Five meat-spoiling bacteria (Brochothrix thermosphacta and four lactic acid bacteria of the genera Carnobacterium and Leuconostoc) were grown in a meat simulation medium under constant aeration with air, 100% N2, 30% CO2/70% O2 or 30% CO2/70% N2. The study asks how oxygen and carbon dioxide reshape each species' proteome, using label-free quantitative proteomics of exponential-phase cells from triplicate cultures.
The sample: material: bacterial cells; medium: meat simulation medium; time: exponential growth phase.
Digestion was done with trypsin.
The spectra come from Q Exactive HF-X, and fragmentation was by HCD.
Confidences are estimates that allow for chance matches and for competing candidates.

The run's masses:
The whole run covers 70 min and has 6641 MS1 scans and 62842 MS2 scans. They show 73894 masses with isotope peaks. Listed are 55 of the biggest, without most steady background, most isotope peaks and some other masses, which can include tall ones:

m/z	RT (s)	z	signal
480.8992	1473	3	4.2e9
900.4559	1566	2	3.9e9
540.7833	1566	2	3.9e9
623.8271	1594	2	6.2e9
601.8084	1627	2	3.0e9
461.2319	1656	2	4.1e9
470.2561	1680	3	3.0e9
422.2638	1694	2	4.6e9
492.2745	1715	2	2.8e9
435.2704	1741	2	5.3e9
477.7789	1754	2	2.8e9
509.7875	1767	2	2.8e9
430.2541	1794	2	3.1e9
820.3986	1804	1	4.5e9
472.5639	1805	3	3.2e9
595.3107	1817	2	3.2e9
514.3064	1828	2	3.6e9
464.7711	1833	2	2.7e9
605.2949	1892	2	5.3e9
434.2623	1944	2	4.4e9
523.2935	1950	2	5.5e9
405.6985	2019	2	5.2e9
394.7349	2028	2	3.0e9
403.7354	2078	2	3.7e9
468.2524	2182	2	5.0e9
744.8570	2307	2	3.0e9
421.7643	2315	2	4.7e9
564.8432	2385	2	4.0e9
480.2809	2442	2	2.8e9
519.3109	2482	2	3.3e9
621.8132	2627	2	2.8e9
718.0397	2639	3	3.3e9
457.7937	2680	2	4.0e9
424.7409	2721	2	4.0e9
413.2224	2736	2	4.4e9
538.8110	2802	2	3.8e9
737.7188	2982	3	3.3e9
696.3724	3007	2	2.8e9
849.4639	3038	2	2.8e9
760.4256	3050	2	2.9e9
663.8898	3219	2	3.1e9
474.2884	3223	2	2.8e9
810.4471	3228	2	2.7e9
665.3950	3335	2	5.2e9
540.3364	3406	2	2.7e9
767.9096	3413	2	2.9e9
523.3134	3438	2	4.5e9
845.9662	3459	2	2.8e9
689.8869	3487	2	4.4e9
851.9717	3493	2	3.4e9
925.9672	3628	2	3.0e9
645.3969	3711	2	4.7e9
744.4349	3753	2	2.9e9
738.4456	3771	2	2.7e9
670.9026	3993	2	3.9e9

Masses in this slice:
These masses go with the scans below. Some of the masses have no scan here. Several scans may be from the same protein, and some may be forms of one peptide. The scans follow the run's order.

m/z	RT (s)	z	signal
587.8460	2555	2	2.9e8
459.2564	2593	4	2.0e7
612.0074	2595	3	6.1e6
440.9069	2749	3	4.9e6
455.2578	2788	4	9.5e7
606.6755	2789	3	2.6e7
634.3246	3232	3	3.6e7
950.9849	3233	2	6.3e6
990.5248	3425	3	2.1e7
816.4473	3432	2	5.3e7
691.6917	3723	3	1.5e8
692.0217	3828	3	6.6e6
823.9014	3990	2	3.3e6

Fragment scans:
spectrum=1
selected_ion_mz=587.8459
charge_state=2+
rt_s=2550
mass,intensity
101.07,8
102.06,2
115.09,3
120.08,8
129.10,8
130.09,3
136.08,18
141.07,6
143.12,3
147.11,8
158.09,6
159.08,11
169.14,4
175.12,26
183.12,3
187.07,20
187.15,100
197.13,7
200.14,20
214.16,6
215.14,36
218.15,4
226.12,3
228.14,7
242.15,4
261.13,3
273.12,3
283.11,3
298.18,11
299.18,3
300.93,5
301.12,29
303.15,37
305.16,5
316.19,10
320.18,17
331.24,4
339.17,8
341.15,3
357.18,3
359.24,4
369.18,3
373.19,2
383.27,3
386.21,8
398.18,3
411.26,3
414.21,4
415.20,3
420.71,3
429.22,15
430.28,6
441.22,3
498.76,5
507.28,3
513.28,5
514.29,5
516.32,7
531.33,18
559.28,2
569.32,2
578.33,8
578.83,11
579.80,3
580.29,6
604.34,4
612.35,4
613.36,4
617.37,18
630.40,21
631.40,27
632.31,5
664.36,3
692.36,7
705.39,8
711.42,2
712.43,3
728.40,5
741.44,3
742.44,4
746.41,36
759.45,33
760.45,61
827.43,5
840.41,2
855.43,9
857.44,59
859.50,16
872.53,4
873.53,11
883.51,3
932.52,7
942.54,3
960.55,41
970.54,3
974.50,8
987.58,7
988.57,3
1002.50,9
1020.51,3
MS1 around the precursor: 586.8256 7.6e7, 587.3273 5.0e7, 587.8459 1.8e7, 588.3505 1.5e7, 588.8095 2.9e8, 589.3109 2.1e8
What each peak is: Imm-Q 101.07, Imm-E 102.06, y1-H2O 129.10, y1-NH3 130.09, y1 147.11, a2 187.15, b2-H2O 197.13, y2-H2O 200.14, b2 215.14, y2 218.15, b3-H2O 298.18, internal-GQL 299.18, b3 316.19, y3 331.24, b4-H2O 411.26, y5 516.32, parent-H2O++ 578.83, y6 617.37, y7-H2O 728.40, y7 746.41, b8-NH3 827.43, y8 859.50, y9-H2O 942.54, y9 960.55
First choice: TLTIETGQLAK (near certain)
From: Polyribonucleotide nucleotidyltransferase (pnp, A0AAW9JXG9)
Likely co-fragmented peptide: GENIEVTAAIR, charge 2, m/z 586.83; its peaks: y1 175.12, b2 187.07, b3 301.12, y3 359.24, y4 430.28, y5 531.33, y6 630.40, y7 759.45, y8 872.53

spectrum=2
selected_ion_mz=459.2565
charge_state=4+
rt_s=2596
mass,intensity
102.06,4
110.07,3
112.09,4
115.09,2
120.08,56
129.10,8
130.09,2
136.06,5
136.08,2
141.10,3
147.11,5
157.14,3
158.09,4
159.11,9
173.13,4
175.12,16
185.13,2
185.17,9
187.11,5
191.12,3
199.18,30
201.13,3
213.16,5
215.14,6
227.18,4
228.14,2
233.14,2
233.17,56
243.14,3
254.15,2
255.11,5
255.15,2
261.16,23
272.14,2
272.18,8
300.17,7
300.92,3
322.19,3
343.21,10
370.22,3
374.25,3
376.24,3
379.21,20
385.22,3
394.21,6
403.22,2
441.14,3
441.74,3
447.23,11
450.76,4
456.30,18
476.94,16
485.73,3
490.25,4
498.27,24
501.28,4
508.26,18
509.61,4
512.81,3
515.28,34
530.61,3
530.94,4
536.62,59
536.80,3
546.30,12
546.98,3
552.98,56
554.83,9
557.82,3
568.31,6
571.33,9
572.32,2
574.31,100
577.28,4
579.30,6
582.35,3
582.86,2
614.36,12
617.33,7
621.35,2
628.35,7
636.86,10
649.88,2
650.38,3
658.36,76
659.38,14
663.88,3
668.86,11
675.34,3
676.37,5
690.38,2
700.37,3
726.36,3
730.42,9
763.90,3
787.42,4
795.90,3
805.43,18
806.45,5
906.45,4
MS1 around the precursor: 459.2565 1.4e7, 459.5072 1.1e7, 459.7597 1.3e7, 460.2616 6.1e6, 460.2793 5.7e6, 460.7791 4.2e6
What each peak is: Imm-E 102.06, Imm-R-NH3 112.09, Imm-F 120.08, y1-NH3 158.09, y1 175.12, a2 199.18, b2 227.18, y2 322.19, b9+++ 370.22, y3 379.21, internal-IDR 385.22, y8++ 485.73, y4-H2O 490.25, y12+++ 498.27, y4 508.26, y13+++ 536.62, b9++ 554.83, y14+++ 574.31, y5 579.30, b10++ 628.35, y11-CH4SO++ 636.86, b11++ 663.88, y11++ 668.86, y6 726.36, y13-NH3++ 795.90, y8-CH4SO 906.45
First choice: LIDRPIRPM[+15.9949]FAEGFR (near certain)
From: Polyribonucleotide nucleotidyltransferase (pnp, A0AAW9JXG9)
Likely co-fragmented peptide: LFSDIAPR, charge 2, m/z 459.76; its peaks: b2 261.16, y2 272.18, y3 343.21, y4 456.30, y5 571.33, y6 658.36, y7 805.43

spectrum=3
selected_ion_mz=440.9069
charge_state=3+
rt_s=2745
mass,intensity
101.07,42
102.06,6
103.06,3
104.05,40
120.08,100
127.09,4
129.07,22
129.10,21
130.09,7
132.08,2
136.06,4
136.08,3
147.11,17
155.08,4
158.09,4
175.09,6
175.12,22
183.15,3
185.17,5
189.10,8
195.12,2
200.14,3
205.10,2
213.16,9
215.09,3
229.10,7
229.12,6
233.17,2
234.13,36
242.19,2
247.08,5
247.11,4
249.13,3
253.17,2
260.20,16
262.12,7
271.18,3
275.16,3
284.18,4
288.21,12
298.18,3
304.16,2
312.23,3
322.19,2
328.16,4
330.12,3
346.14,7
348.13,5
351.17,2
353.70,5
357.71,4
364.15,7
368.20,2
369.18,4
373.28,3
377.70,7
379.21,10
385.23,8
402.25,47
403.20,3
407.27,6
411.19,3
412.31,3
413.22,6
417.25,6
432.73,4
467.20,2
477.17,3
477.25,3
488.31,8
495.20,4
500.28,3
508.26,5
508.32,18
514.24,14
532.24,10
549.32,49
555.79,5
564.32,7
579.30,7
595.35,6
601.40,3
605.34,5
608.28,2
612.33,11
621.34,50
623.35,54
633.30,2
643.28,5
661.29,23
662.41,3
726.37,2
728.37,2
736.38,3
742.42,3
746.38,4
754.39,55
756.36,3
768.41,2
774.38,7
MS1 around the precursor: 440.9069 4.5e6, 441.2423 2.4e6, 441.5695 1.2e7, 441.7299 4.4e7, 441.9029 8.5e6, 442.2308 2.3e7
Relative to scan 2, this peptide measures about 513.30 Da lighter. Shared peaks include that scan's y1, y2, y3, y4, y5 and y6. Shifted by that mass, divided by the ion's charge: scan 2's b9++ to 298.18 (b5++ here).
What each peak is: Imm-E 102.06, Imm-M 104.05, Imm-F 120.08, y1-NH3 158.09, y1 175.12, a2 183.15, b5++ 298.18, y2 322.19, y3 379.21, y4 508.26, y9++ 555.79, y5 579.30, b5 595.35, y10++ 612.33, y6 726.37, b6 742.42
First choice: PIRPMFAEGFR (very likely)
From: Polyribonucleotide nucleotidyltransferase (pnp, A0AAW9JXG9)

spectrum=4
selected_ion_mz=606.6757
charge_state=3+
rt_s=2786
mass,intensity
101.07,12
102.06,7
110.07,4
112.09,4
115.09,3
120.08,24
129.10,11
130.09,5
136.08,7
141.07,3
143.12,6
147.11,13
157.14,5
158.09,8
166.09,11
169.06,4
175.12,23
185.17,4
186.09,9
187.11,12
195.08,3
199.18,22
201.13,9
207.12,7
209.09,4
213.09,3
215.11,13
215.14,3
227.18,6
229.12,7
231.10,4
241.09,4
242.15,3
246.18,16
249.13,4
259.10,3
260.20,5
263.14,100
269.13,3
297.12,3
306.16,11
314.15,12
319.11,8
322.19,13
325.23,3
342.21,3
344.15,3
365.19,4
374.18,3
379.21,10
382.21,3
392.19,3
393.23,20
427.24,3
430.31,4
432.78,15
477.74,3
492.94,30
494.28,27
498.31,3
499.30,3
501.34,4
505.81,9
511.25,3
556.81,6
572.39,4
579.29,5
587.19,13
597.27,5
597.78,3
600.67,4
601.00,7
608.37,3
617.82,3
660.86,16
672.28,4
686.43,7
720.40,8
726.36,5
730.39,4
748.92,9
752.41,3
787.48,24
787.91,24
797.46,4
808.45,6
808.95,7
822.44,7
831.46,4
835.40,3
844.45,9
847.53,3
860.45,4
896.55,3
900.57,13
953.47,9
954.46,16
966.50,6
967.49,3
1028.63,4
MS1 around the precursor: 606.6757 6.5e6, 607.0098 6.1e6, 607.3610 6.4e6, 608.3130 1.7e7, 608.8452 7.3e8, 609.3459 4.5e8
Against scan 2, this peptide measures about 15.99 Da lighter. The peaks in common include scan 2's b2, y1, y2, y3, y5 and y6. Shifted by that mass, divided by the ion's charge: scan 2's y8++ to 477.74, y11++ to 660.86, y12+++ to 492.94.
What each peak is: Imm-E 102.06, Imm-R-NH3 112.09, Imm-F 120.08, y1-NH3 158.09, y1 175.12, a2 199.18, b2 227.18, y2 322.19, b3 342.21, y3 379.21, b7++ 432.78, y8++ 477.74, y12+++ 492.94, b4 498.31, y5 579.29, parent-H2O+++ 600.67, parent-NH3+++ 601.00, y11++ 660.86, b12++ 720.40, y6 726.36, y12-NH3++ 730.39, b13++ 748.92, y13-NH3++ 787.91, b14++ 822.44, y14-NH3++ 844.45, b7-NH3 847.53, y8 954.46
First choice: LIDRPIRPMFAEGFR (near certain)
From: Polyribonucleotide nucleotidyltransferase (pnp, A0AAW9JXG9)

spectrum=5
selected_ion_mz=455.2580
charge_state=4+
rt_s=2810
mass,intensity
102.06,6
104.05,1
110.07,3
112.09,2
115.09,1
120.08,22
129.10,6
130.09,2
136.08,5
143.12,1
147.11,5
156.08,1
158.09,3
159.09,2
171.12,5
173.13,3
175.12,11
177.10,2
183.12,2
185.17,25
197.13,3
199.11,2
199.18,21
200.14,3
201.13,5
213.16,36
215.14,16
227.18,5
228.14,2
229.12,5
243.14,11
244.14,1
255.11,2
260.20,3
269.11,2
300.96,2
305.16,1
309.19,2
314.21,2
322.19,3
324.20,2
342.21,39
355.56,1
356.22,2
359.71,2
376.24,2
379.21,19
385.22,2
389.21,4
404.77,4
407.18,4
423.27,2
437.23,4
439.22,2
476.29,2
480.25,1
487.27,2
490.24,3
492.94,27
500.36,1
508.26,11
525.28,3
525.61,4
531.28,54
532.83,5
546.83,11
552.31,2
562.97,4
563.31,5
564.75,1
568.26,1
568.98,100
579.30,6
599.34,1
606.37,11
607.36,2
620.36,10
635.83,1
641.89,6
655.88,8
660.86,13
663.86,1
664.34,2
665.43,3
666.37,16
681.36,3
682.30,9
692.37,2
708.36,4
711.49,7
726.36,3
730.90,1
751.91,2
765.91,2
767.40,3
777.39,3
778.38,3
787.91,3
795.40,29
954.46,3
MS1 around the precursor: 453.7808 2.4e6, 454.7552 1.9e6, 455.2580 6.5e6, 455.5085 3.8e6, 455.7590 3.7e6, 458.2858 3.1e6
Same neutral mass as scan 4, at another charge and at about the same time. Recurring here: scan 4's y1, y2, y3, y5, y6, y8, y11++ and y12+++.
What each peak is: Imm-E 102.06, Imm-M 104.05, Imm-R-NH3 112.09, Imm-F 120.08, y1-NH3 158.09, y1 175.12, a2 199.18, internal-ID-CO 201.13, b2 227.18, internal-ID 229.12, y2-NH3 305.16, a3 314.21, y2 322.19, b3-H2O 324.20, b3 342.21, y3 379.21, internal-IDR 385.22, y12+++ 492.94, y4 508.26, y13+++ 531.28, b9++ 546.83, y14+++ 568.98, y5 579.30, b10++ 620.36, b11++ 655.88, y11++ 660.86, y6-H2O 708.36, y6 726.36, y13-NH3++ 787.91, y8 954.46
First choice: LIDRPIRPMFAEGFR (near certain)
From: Polyribonucleotide nucleotidyltransferase (pnp, A0AAW9JXG9)

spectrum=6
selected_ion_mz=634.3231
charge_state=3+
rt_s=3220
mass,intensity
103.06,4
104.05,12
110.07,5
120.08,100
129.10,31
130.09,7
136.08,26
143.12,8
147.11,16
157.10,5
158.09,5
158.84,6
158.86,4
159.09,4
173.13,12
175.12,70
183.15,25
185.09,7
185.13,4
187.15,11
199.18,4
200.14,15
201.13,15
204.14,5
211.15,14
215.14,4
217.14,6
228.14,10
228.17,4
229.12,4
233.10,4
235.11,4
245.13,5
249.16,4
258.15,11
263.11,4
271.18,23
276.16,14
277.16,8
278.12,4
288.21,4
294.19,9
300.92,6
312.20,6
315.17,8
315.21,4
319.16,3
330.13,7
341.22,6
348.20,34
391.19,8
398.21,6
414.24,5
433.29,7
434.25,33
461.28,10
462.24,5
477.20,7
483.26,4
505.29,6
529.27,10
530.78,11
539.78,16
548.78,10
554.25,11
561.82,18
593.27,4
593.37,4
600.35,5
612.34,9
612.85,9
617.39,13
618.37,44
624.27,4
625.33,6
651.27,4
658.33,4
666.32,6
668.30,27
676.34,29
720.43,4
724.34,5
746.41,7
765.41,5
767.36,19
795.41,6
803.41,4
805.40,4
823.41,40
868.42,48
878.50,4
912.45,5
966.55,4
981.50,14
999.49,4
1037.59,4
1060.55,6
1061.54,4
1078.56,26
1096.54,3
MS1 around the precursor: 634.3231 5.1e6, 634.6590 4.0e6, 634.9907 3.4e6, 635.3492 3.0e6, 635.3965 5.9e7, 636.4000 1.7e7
What each peak is: Imm-F 120.08, y1-H2O 129.10, y1-NH3 130.09, Imm-Y 136.08, y1 147.11, internal-TV-CO 173.13, internal-PL-CO 183.15, internal-LT-CO 187.15, b2 200.14, internal-TV 201.13, internal-PL 211.15, internal-LT 215.14, internal-FP-CO 217.14, internal-DF-CO 235.11, internal-FP 245.13, y2-H2O 258.15, internal-DF 263.11, y2 276.16, internal-NY 278.12, internal-PLT-H2O 294.19, internal-PLT 312.20, b3 315.17, internal-DVD 330.13, y3 391.19, b4 414.24, internal-DVDF 477.20, internal-FFPL 505.29, b5 529.27, y9-H2O++ 530.78, y9++ 539.78, y4 554.25, y5-NH3 651.27, b6-H2O 658.33, y5 668.30, b6 676.34, y6 767.36, a7 795.41, b7-H2O 805.40, b7 823.41, y7 868.42, y8 981.50, y9-H2O 1060.55, y9 1078.56
First choice: AKDVDFFPLTVNYDEK (near certain)
From: Polyribonucleotide nucleotidyltransferase (pnp, A0AAW9JXG9)

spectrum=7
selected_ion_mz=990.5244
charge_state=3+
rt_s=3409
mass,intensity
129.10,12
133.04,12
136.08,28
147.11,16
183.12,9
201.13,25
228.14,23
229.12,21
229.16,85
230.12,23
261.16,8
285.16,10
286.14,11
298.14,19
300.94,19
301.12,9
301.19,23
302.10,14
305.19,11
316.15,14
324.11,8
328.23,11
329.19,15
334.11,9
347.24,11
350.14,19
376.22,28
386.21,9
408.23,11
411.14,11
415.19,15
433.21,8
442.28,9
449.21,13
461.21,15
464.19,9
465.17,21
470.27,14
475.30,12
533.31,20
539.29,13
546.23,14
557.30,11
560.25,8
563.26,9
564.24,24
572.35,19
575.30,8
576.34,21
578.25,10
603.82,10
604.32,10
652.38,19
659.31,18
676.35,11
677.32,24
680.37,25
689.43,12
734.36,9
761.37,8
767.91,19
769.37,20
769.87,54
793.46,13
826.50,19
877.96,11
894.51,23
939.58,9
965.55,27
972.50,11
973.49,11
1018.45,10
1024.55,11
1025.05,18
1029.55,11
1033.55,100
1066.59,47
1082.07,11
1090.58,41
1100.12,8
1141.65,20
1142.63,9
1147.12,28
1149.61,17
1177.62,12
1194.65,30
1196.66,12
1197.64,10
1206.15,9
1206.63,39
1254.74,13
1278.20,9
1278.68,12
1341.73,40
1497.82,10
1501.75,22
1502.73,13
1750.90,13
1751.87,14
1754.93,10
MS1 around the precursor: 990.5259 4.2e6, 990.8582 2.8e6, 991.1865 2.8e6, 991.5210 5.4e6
What each peak is: y1-H2O 129.10, Imm-Y 136.08, y1 147.11, a2 201.13, internal-VAG 228.14, b2 229.12, internal-AGT 230.12, b3 286.14, internal-LSD-H2O 298.14, internal-N[+0.9840]GE 302.10, y3 305.19, internal-LSD 316.15, internal-TVAG 329.19, internal-GEY 350.14, y4 376.22, b4 415.19, internal-GEYV 449.21, internal-N[+0.9840]GEY 465.17, y5 475.30, b5-H2O 560.25, y6 576.34, b5 578.25, b6-H2O 659.31, b6 677.32, y7 689.43, y8 826.50, y16++ 877.96, y9 939.58, y19-H2O++ 1024.55, y19-NH3++ 1025.05, y19++ 1033.55, y20-NH3++ 1082.07, y20++ 1090.58, y11 1141.65, y21++ 1147.12, y22++ 1196.66, b11-H2O 1197.64, y23++ 1278.20, y14 1497.82, y16 1754.93
First choice: IN[+0.9840]GEYVINPTIEQNELSDIHLTVAGTK (very likely)
From: Polyribonucleotide nucleotidyltransferase (pnp, A0AAW9JXG9)

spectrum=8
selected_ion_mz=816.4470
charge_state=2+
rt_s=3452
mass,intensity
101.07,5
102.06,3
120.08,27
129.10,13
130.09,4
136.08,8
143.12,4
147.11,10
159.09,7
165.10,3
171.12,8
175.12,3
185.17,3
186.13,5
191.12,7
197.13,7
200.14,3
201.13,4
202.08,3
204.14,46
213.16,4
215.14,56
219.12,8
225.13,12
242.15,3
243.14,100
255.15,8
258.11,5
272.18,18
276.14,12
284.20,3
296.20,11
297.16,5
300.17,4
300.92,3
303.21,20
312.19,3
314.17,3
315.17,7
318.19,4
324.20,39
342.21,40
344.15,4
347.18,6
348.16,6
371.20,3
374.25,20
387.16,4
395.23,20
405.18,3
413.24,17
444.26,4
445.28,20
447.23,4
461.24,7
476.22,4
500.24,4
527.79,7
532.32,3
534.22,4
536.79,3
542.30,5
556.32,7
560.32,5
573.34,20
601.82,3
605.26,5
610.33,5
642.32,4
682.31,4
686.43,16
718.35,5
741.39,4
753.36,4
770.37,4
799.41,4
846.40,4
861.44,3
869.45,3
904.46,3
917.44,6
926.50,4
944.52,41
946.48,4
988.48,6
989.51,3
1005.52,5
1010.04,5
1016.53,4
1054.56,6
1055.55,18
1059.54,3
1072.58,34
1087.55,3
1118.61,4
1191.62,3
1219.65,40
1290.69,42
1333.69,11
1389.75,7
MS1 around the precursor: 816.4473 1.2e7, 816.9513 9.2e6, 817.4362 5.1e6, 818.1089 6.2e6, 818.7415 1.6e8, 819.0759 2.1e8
What each peak is: Imm-Q 101.07, a1 102.06, Imm-F 120.08, y1-H2O 129.10, y1-NH3 130.09, internal-VA-CO 143.12, y1 147.11, internal-VA 171.12, internal-LV-CO 185.17, y2-H2O 186.13, internal-AF-CO 191.12, y2 204.14, internal-LV 213.16, a2 215.14, internal-AF 219.12, b2-H2O 225.13, internal-IQ 242.15, b2 243.14, internal-QE 258.11, internal-FQ 276.14, internal-LVA 284.20, y3 303.21, internal-VAF 318.19, b3-H2O 324.20, b3 342.21, internal-AFQ 347.18, internal-EIQ 371.20, y4 374.25, internal-QEE 387.16, b4-H2O 395.23, internal-FQE 405.18, b4 413.24, y5 445.28, internal-AFQE 476.22, internal-QEEI 500.24, y10-H2O++ 527.79, a5 532.32, y10++ 536.79, b5-H2O 542.30, y6-NH3 556.32, b5 560.32, y6 573.34, y11-NH3++ 601.82, y11++ 610.33, y7 686.43, b7-H2O 799.41, y9-H2O 926.50, y9 944.52, y10-H2O 1054.56, y10-NH3 1055.55, b9 1059.54, y10 1072.58, y11 1219.65, y12 1290.69, y13 1389.75
First choice: ELVAFQEEIQAAVGK (near certain)
From: Polyribonucleotide nucleotidyltransferase (pnp, A0AAW9JXG9)

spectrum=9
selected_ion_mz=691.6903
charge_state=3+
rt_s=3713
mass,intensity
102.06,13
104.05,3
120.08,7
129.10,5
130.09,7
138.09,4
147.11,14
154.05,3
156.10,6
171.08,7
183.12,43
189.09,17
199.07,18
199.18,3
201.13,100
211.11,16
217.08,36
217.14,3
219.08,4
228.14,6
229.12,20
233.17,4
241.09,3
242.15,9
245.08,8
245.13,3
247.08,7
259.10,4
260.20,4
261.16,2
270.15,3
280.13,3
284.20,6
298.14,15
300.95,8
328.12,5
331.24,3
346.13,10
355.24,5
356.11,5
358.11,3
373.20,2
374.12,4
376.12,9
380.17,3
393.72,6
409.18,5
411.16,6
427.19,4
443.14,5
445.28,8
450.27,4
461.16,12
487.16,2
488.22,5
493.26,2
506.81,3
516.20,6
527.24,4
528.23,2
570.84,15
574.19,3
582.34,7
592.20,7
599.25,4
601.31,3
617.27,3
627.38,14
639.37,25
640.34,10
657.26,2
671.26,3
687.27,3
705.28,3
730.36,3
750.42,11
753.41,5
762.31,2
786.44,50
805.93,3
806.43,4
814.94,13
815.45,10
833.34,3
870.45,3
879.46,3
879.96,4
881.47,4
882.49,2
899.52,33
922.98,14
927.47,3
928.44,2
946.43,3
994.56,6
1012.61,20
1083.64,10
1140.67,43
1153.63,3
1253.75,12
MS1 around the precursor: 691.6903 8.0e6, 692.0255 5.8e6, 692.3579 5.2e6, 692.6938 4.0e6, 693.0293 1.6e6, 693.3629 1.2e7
What each peak is: a1 102.06, Imm-M 104.05, Imm-F 120.08, y1-H2O 129.10, y1-NH3 130.09, y1 147.11, internal-SE-CO 189.09, internal-SE-H2O 199.07, a2 201.13, b2-H2O 211.11, internal-SE 217.08, internal-ML-CO 217.14, internal-DM-CO 219.08, b2 229.12, internal-LF-CO 233.17, internal-EE-H2O 241.09, internal-LGA 242.15, internal-ED 245.08, internal-ML 245.13, internal-DM 247.08, internal-EE 259.10, y2 260.20, internal-LF 261.16, b3-H2O 298.14, internal-SEE-H2O 328.12, y3 331.24, internal-SEE 346.13, internal-LGAL 355.24, internal-EED-H2O 356.11, internal-EDM-H2O 358.11, internal-MLGA 373.20, internal-EED 374.12, internal-EDM 376.12, internal-GHNA 380.17, y7++ 393.72, b4-H2O 427.19, y4 445.28, y8++ 450.27, internal-SEED 461.16, y9++ 506.81, y11++ 570.84, y5 582.34, y12++ 627.38, y6 639.37, b6-H2O 671.26, y14++ 750.42, y7 786.44, y15-H2O++ 805.93, y15-NH3++ 806.43, y15++ 814.94, y16-H2O++ 870.45, y16++ 879.46, y16++ 13C 879.96, y8-NH3 882.49, y8 899.52, y17++ 922.98, y9 1012.61, y10 1083.64, y11 1140.67, y12 1253.75
First choice: EVSEEDMLGALLFGHNAIK (toss-up); EVSEEDMLGALIFGHNAIK (toss-up)
Leucine and isoleucine cannot be told apart here.
From: Polyribonucleotide nucleotidyltransferase (pnp, A0AAW9JXG9)

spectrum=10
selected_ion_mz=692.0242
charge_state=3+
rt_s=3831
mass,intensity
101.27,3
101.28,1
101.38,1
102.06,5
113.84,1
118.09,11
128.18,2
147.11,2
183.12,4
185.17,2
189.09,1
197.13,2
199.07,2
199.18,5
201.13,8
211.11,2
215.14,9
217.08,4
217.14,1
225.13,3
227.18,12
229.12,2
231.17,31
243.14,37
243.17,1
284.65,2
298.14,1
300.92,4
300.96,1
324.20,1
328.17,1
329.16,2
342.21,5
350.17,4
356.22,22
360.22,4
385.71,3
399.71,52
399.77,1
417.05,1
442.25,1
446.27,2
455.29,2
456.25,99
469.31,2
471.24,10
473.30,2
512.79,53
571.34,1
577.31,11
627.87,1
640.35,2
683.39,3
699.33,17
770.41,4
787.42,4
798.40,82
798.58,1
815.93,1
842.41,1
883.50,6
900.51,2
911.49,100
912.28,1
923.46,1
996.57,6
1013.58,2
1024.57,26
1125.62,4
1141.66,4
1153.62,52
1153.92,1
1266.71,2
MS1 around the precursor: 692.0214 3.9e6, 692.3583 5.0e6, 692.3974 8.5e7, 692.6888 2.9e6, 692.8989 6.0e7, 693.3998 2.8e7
What each peak is: a1 102.06, y1 147.11, a2 201.13, b2-H2O 211.11, b2 229.12, b3-H2O 298.14, y7-NH3++ 385.71, y4 446.27, y11++ 571.34, y12++ 627.87, y6 640.35, y7-NH3 770.41, y7 787.42, y8 900.51, y17++ 923.46, y9-NH3 996.57, y9 1013.58, y11 1141.66
First choice: EVSEEDMLGALLFGHN[+0.9840]AIK (toss-up); EVSEEDMLGALIFGHN[+0.9840]AIK (toss-up)
Leucine and isoleucine cannot be told apart here.
From: Polyribonucleotide nucleotidyltransferase (pnp, A0AAW9JXG9)

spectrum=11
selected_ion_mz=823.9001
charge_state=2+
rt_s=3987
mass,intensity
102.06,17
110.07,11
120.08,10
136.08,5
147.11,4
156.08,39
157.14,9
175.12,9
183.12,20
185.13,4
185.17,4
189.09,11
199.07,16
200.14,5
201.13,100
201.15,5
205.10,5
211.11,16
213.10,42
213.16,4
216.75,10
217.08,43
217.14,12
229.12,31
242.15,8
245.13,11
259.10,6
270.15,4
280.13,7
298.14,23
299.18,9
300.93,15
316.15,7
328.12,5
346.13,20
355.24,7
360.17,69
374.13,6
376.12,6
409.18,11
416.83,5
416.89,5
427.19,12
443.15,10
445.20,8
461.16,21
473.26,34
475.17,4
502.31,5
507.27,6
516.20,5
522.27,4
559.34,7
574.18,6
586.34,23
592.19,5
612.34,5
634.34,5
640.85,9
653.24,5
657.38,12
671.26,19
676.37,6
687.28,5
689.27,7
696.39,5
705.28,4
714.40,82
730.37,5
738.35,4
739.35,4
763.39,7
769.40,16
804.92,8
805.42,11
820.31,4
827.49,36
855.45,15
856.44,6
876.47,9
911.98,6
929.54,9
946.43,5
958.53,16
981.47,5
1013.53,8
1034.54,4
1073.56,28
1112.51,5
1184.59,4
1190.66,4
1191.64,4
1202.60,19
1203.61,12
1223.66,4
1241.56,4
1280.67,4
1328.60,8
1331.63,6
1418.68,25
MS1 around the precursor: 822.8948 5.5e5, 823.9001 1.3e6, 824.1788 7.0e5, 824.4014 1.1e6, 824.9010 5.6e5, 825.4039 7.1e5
What each peak is: a1 102.06, Imm-H 110.07, Imm-F 120.08, y1 156.08, internal-AL-CO 157.14, internal-AL 185.13, internal-SE-CO 189.09, internal-SE-H2O 199.07, a2 201.13, internal-FG 205.10, b2-H2O 211.11, y2 213.10, internal-SE 217.08, b2 229.12, internal-LGA 242.15, internal-EE 259.10, b3-H2O 298.14, b3 316.15, internal-SEE-H2O 328.12, internal-SEE 346.13, internal-LGAL 355.24, y3 360.17, internal-EED 374.13, internal-EDM 376.12, b4-H2O 427.19, b4 445.20, internal-SEED 461.16, y4 473.26, y5 586.34, y6 657.38, b6-H2O 671.26, b6 689.27, y7 714.40, b7 820.31, y8 827.49, y9 958.53, y10 1073.56, y11-H2O 1184.59, y11 1202.60, y13 1418.68
First choice: EVSEEDMLGALLFGH (toss-up); EVSEEDMLGALIFGH (toss-up)
Leucine and isoleucine cannot be told apart here.
From: Polyribonucleotide nucleotidyltransferase (pnp, A0AAW9JXG9)

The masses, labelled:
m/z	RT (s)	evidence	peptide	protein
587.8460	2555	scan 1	TLTIETGQLAK	pnp
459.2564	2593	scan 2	LIDRPIRPM[+15.9949]FAEGFR	pnp
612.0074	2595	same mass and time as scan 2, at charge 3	LIDRPIRPM[+15.9949]FAEGFR	pnp
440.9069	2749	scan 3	PIRPMFAEGFR	pnp
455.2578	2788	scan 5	LIDRPIRPMFAEGFR	pnp
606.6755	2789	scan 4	LIDRPIRPMFAEGFR	pnp
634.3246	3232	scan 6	AKDVDFFPLTVNYDEK	pnp
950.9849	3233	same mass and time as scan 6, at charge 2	AKDVDFFPLTVNYDEK	pnp
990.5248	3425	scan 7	IN[+0.9840]GEYVINPTIEQNELSDIHLTVAGTK	pnp
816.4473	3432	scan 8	ELVAFQEEIQAAVGK	pnp
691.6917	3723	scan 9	EVSEEDMLGALLFGHNAIK (I or L uncertain)	pnp
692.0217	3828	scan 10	EVSEEDMLGALLFGHN[+0.9840]AIK (I or L uncertain)	pnp
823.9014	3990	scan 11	EVSEEDMLGALLFGH (I or L uncertain)	pnp

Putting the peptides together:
- Scans 1, 2, 3, 4, 5, 6, 7, 8, 9, 10 and 11: 8 peptides of Polyribonucleotide nucleotidyltransferase (pnp, A0AAW9JXG9). These scans cover residues 15-25, 50-65, 93-107, 156-182 and 194-227 of its 704 residues.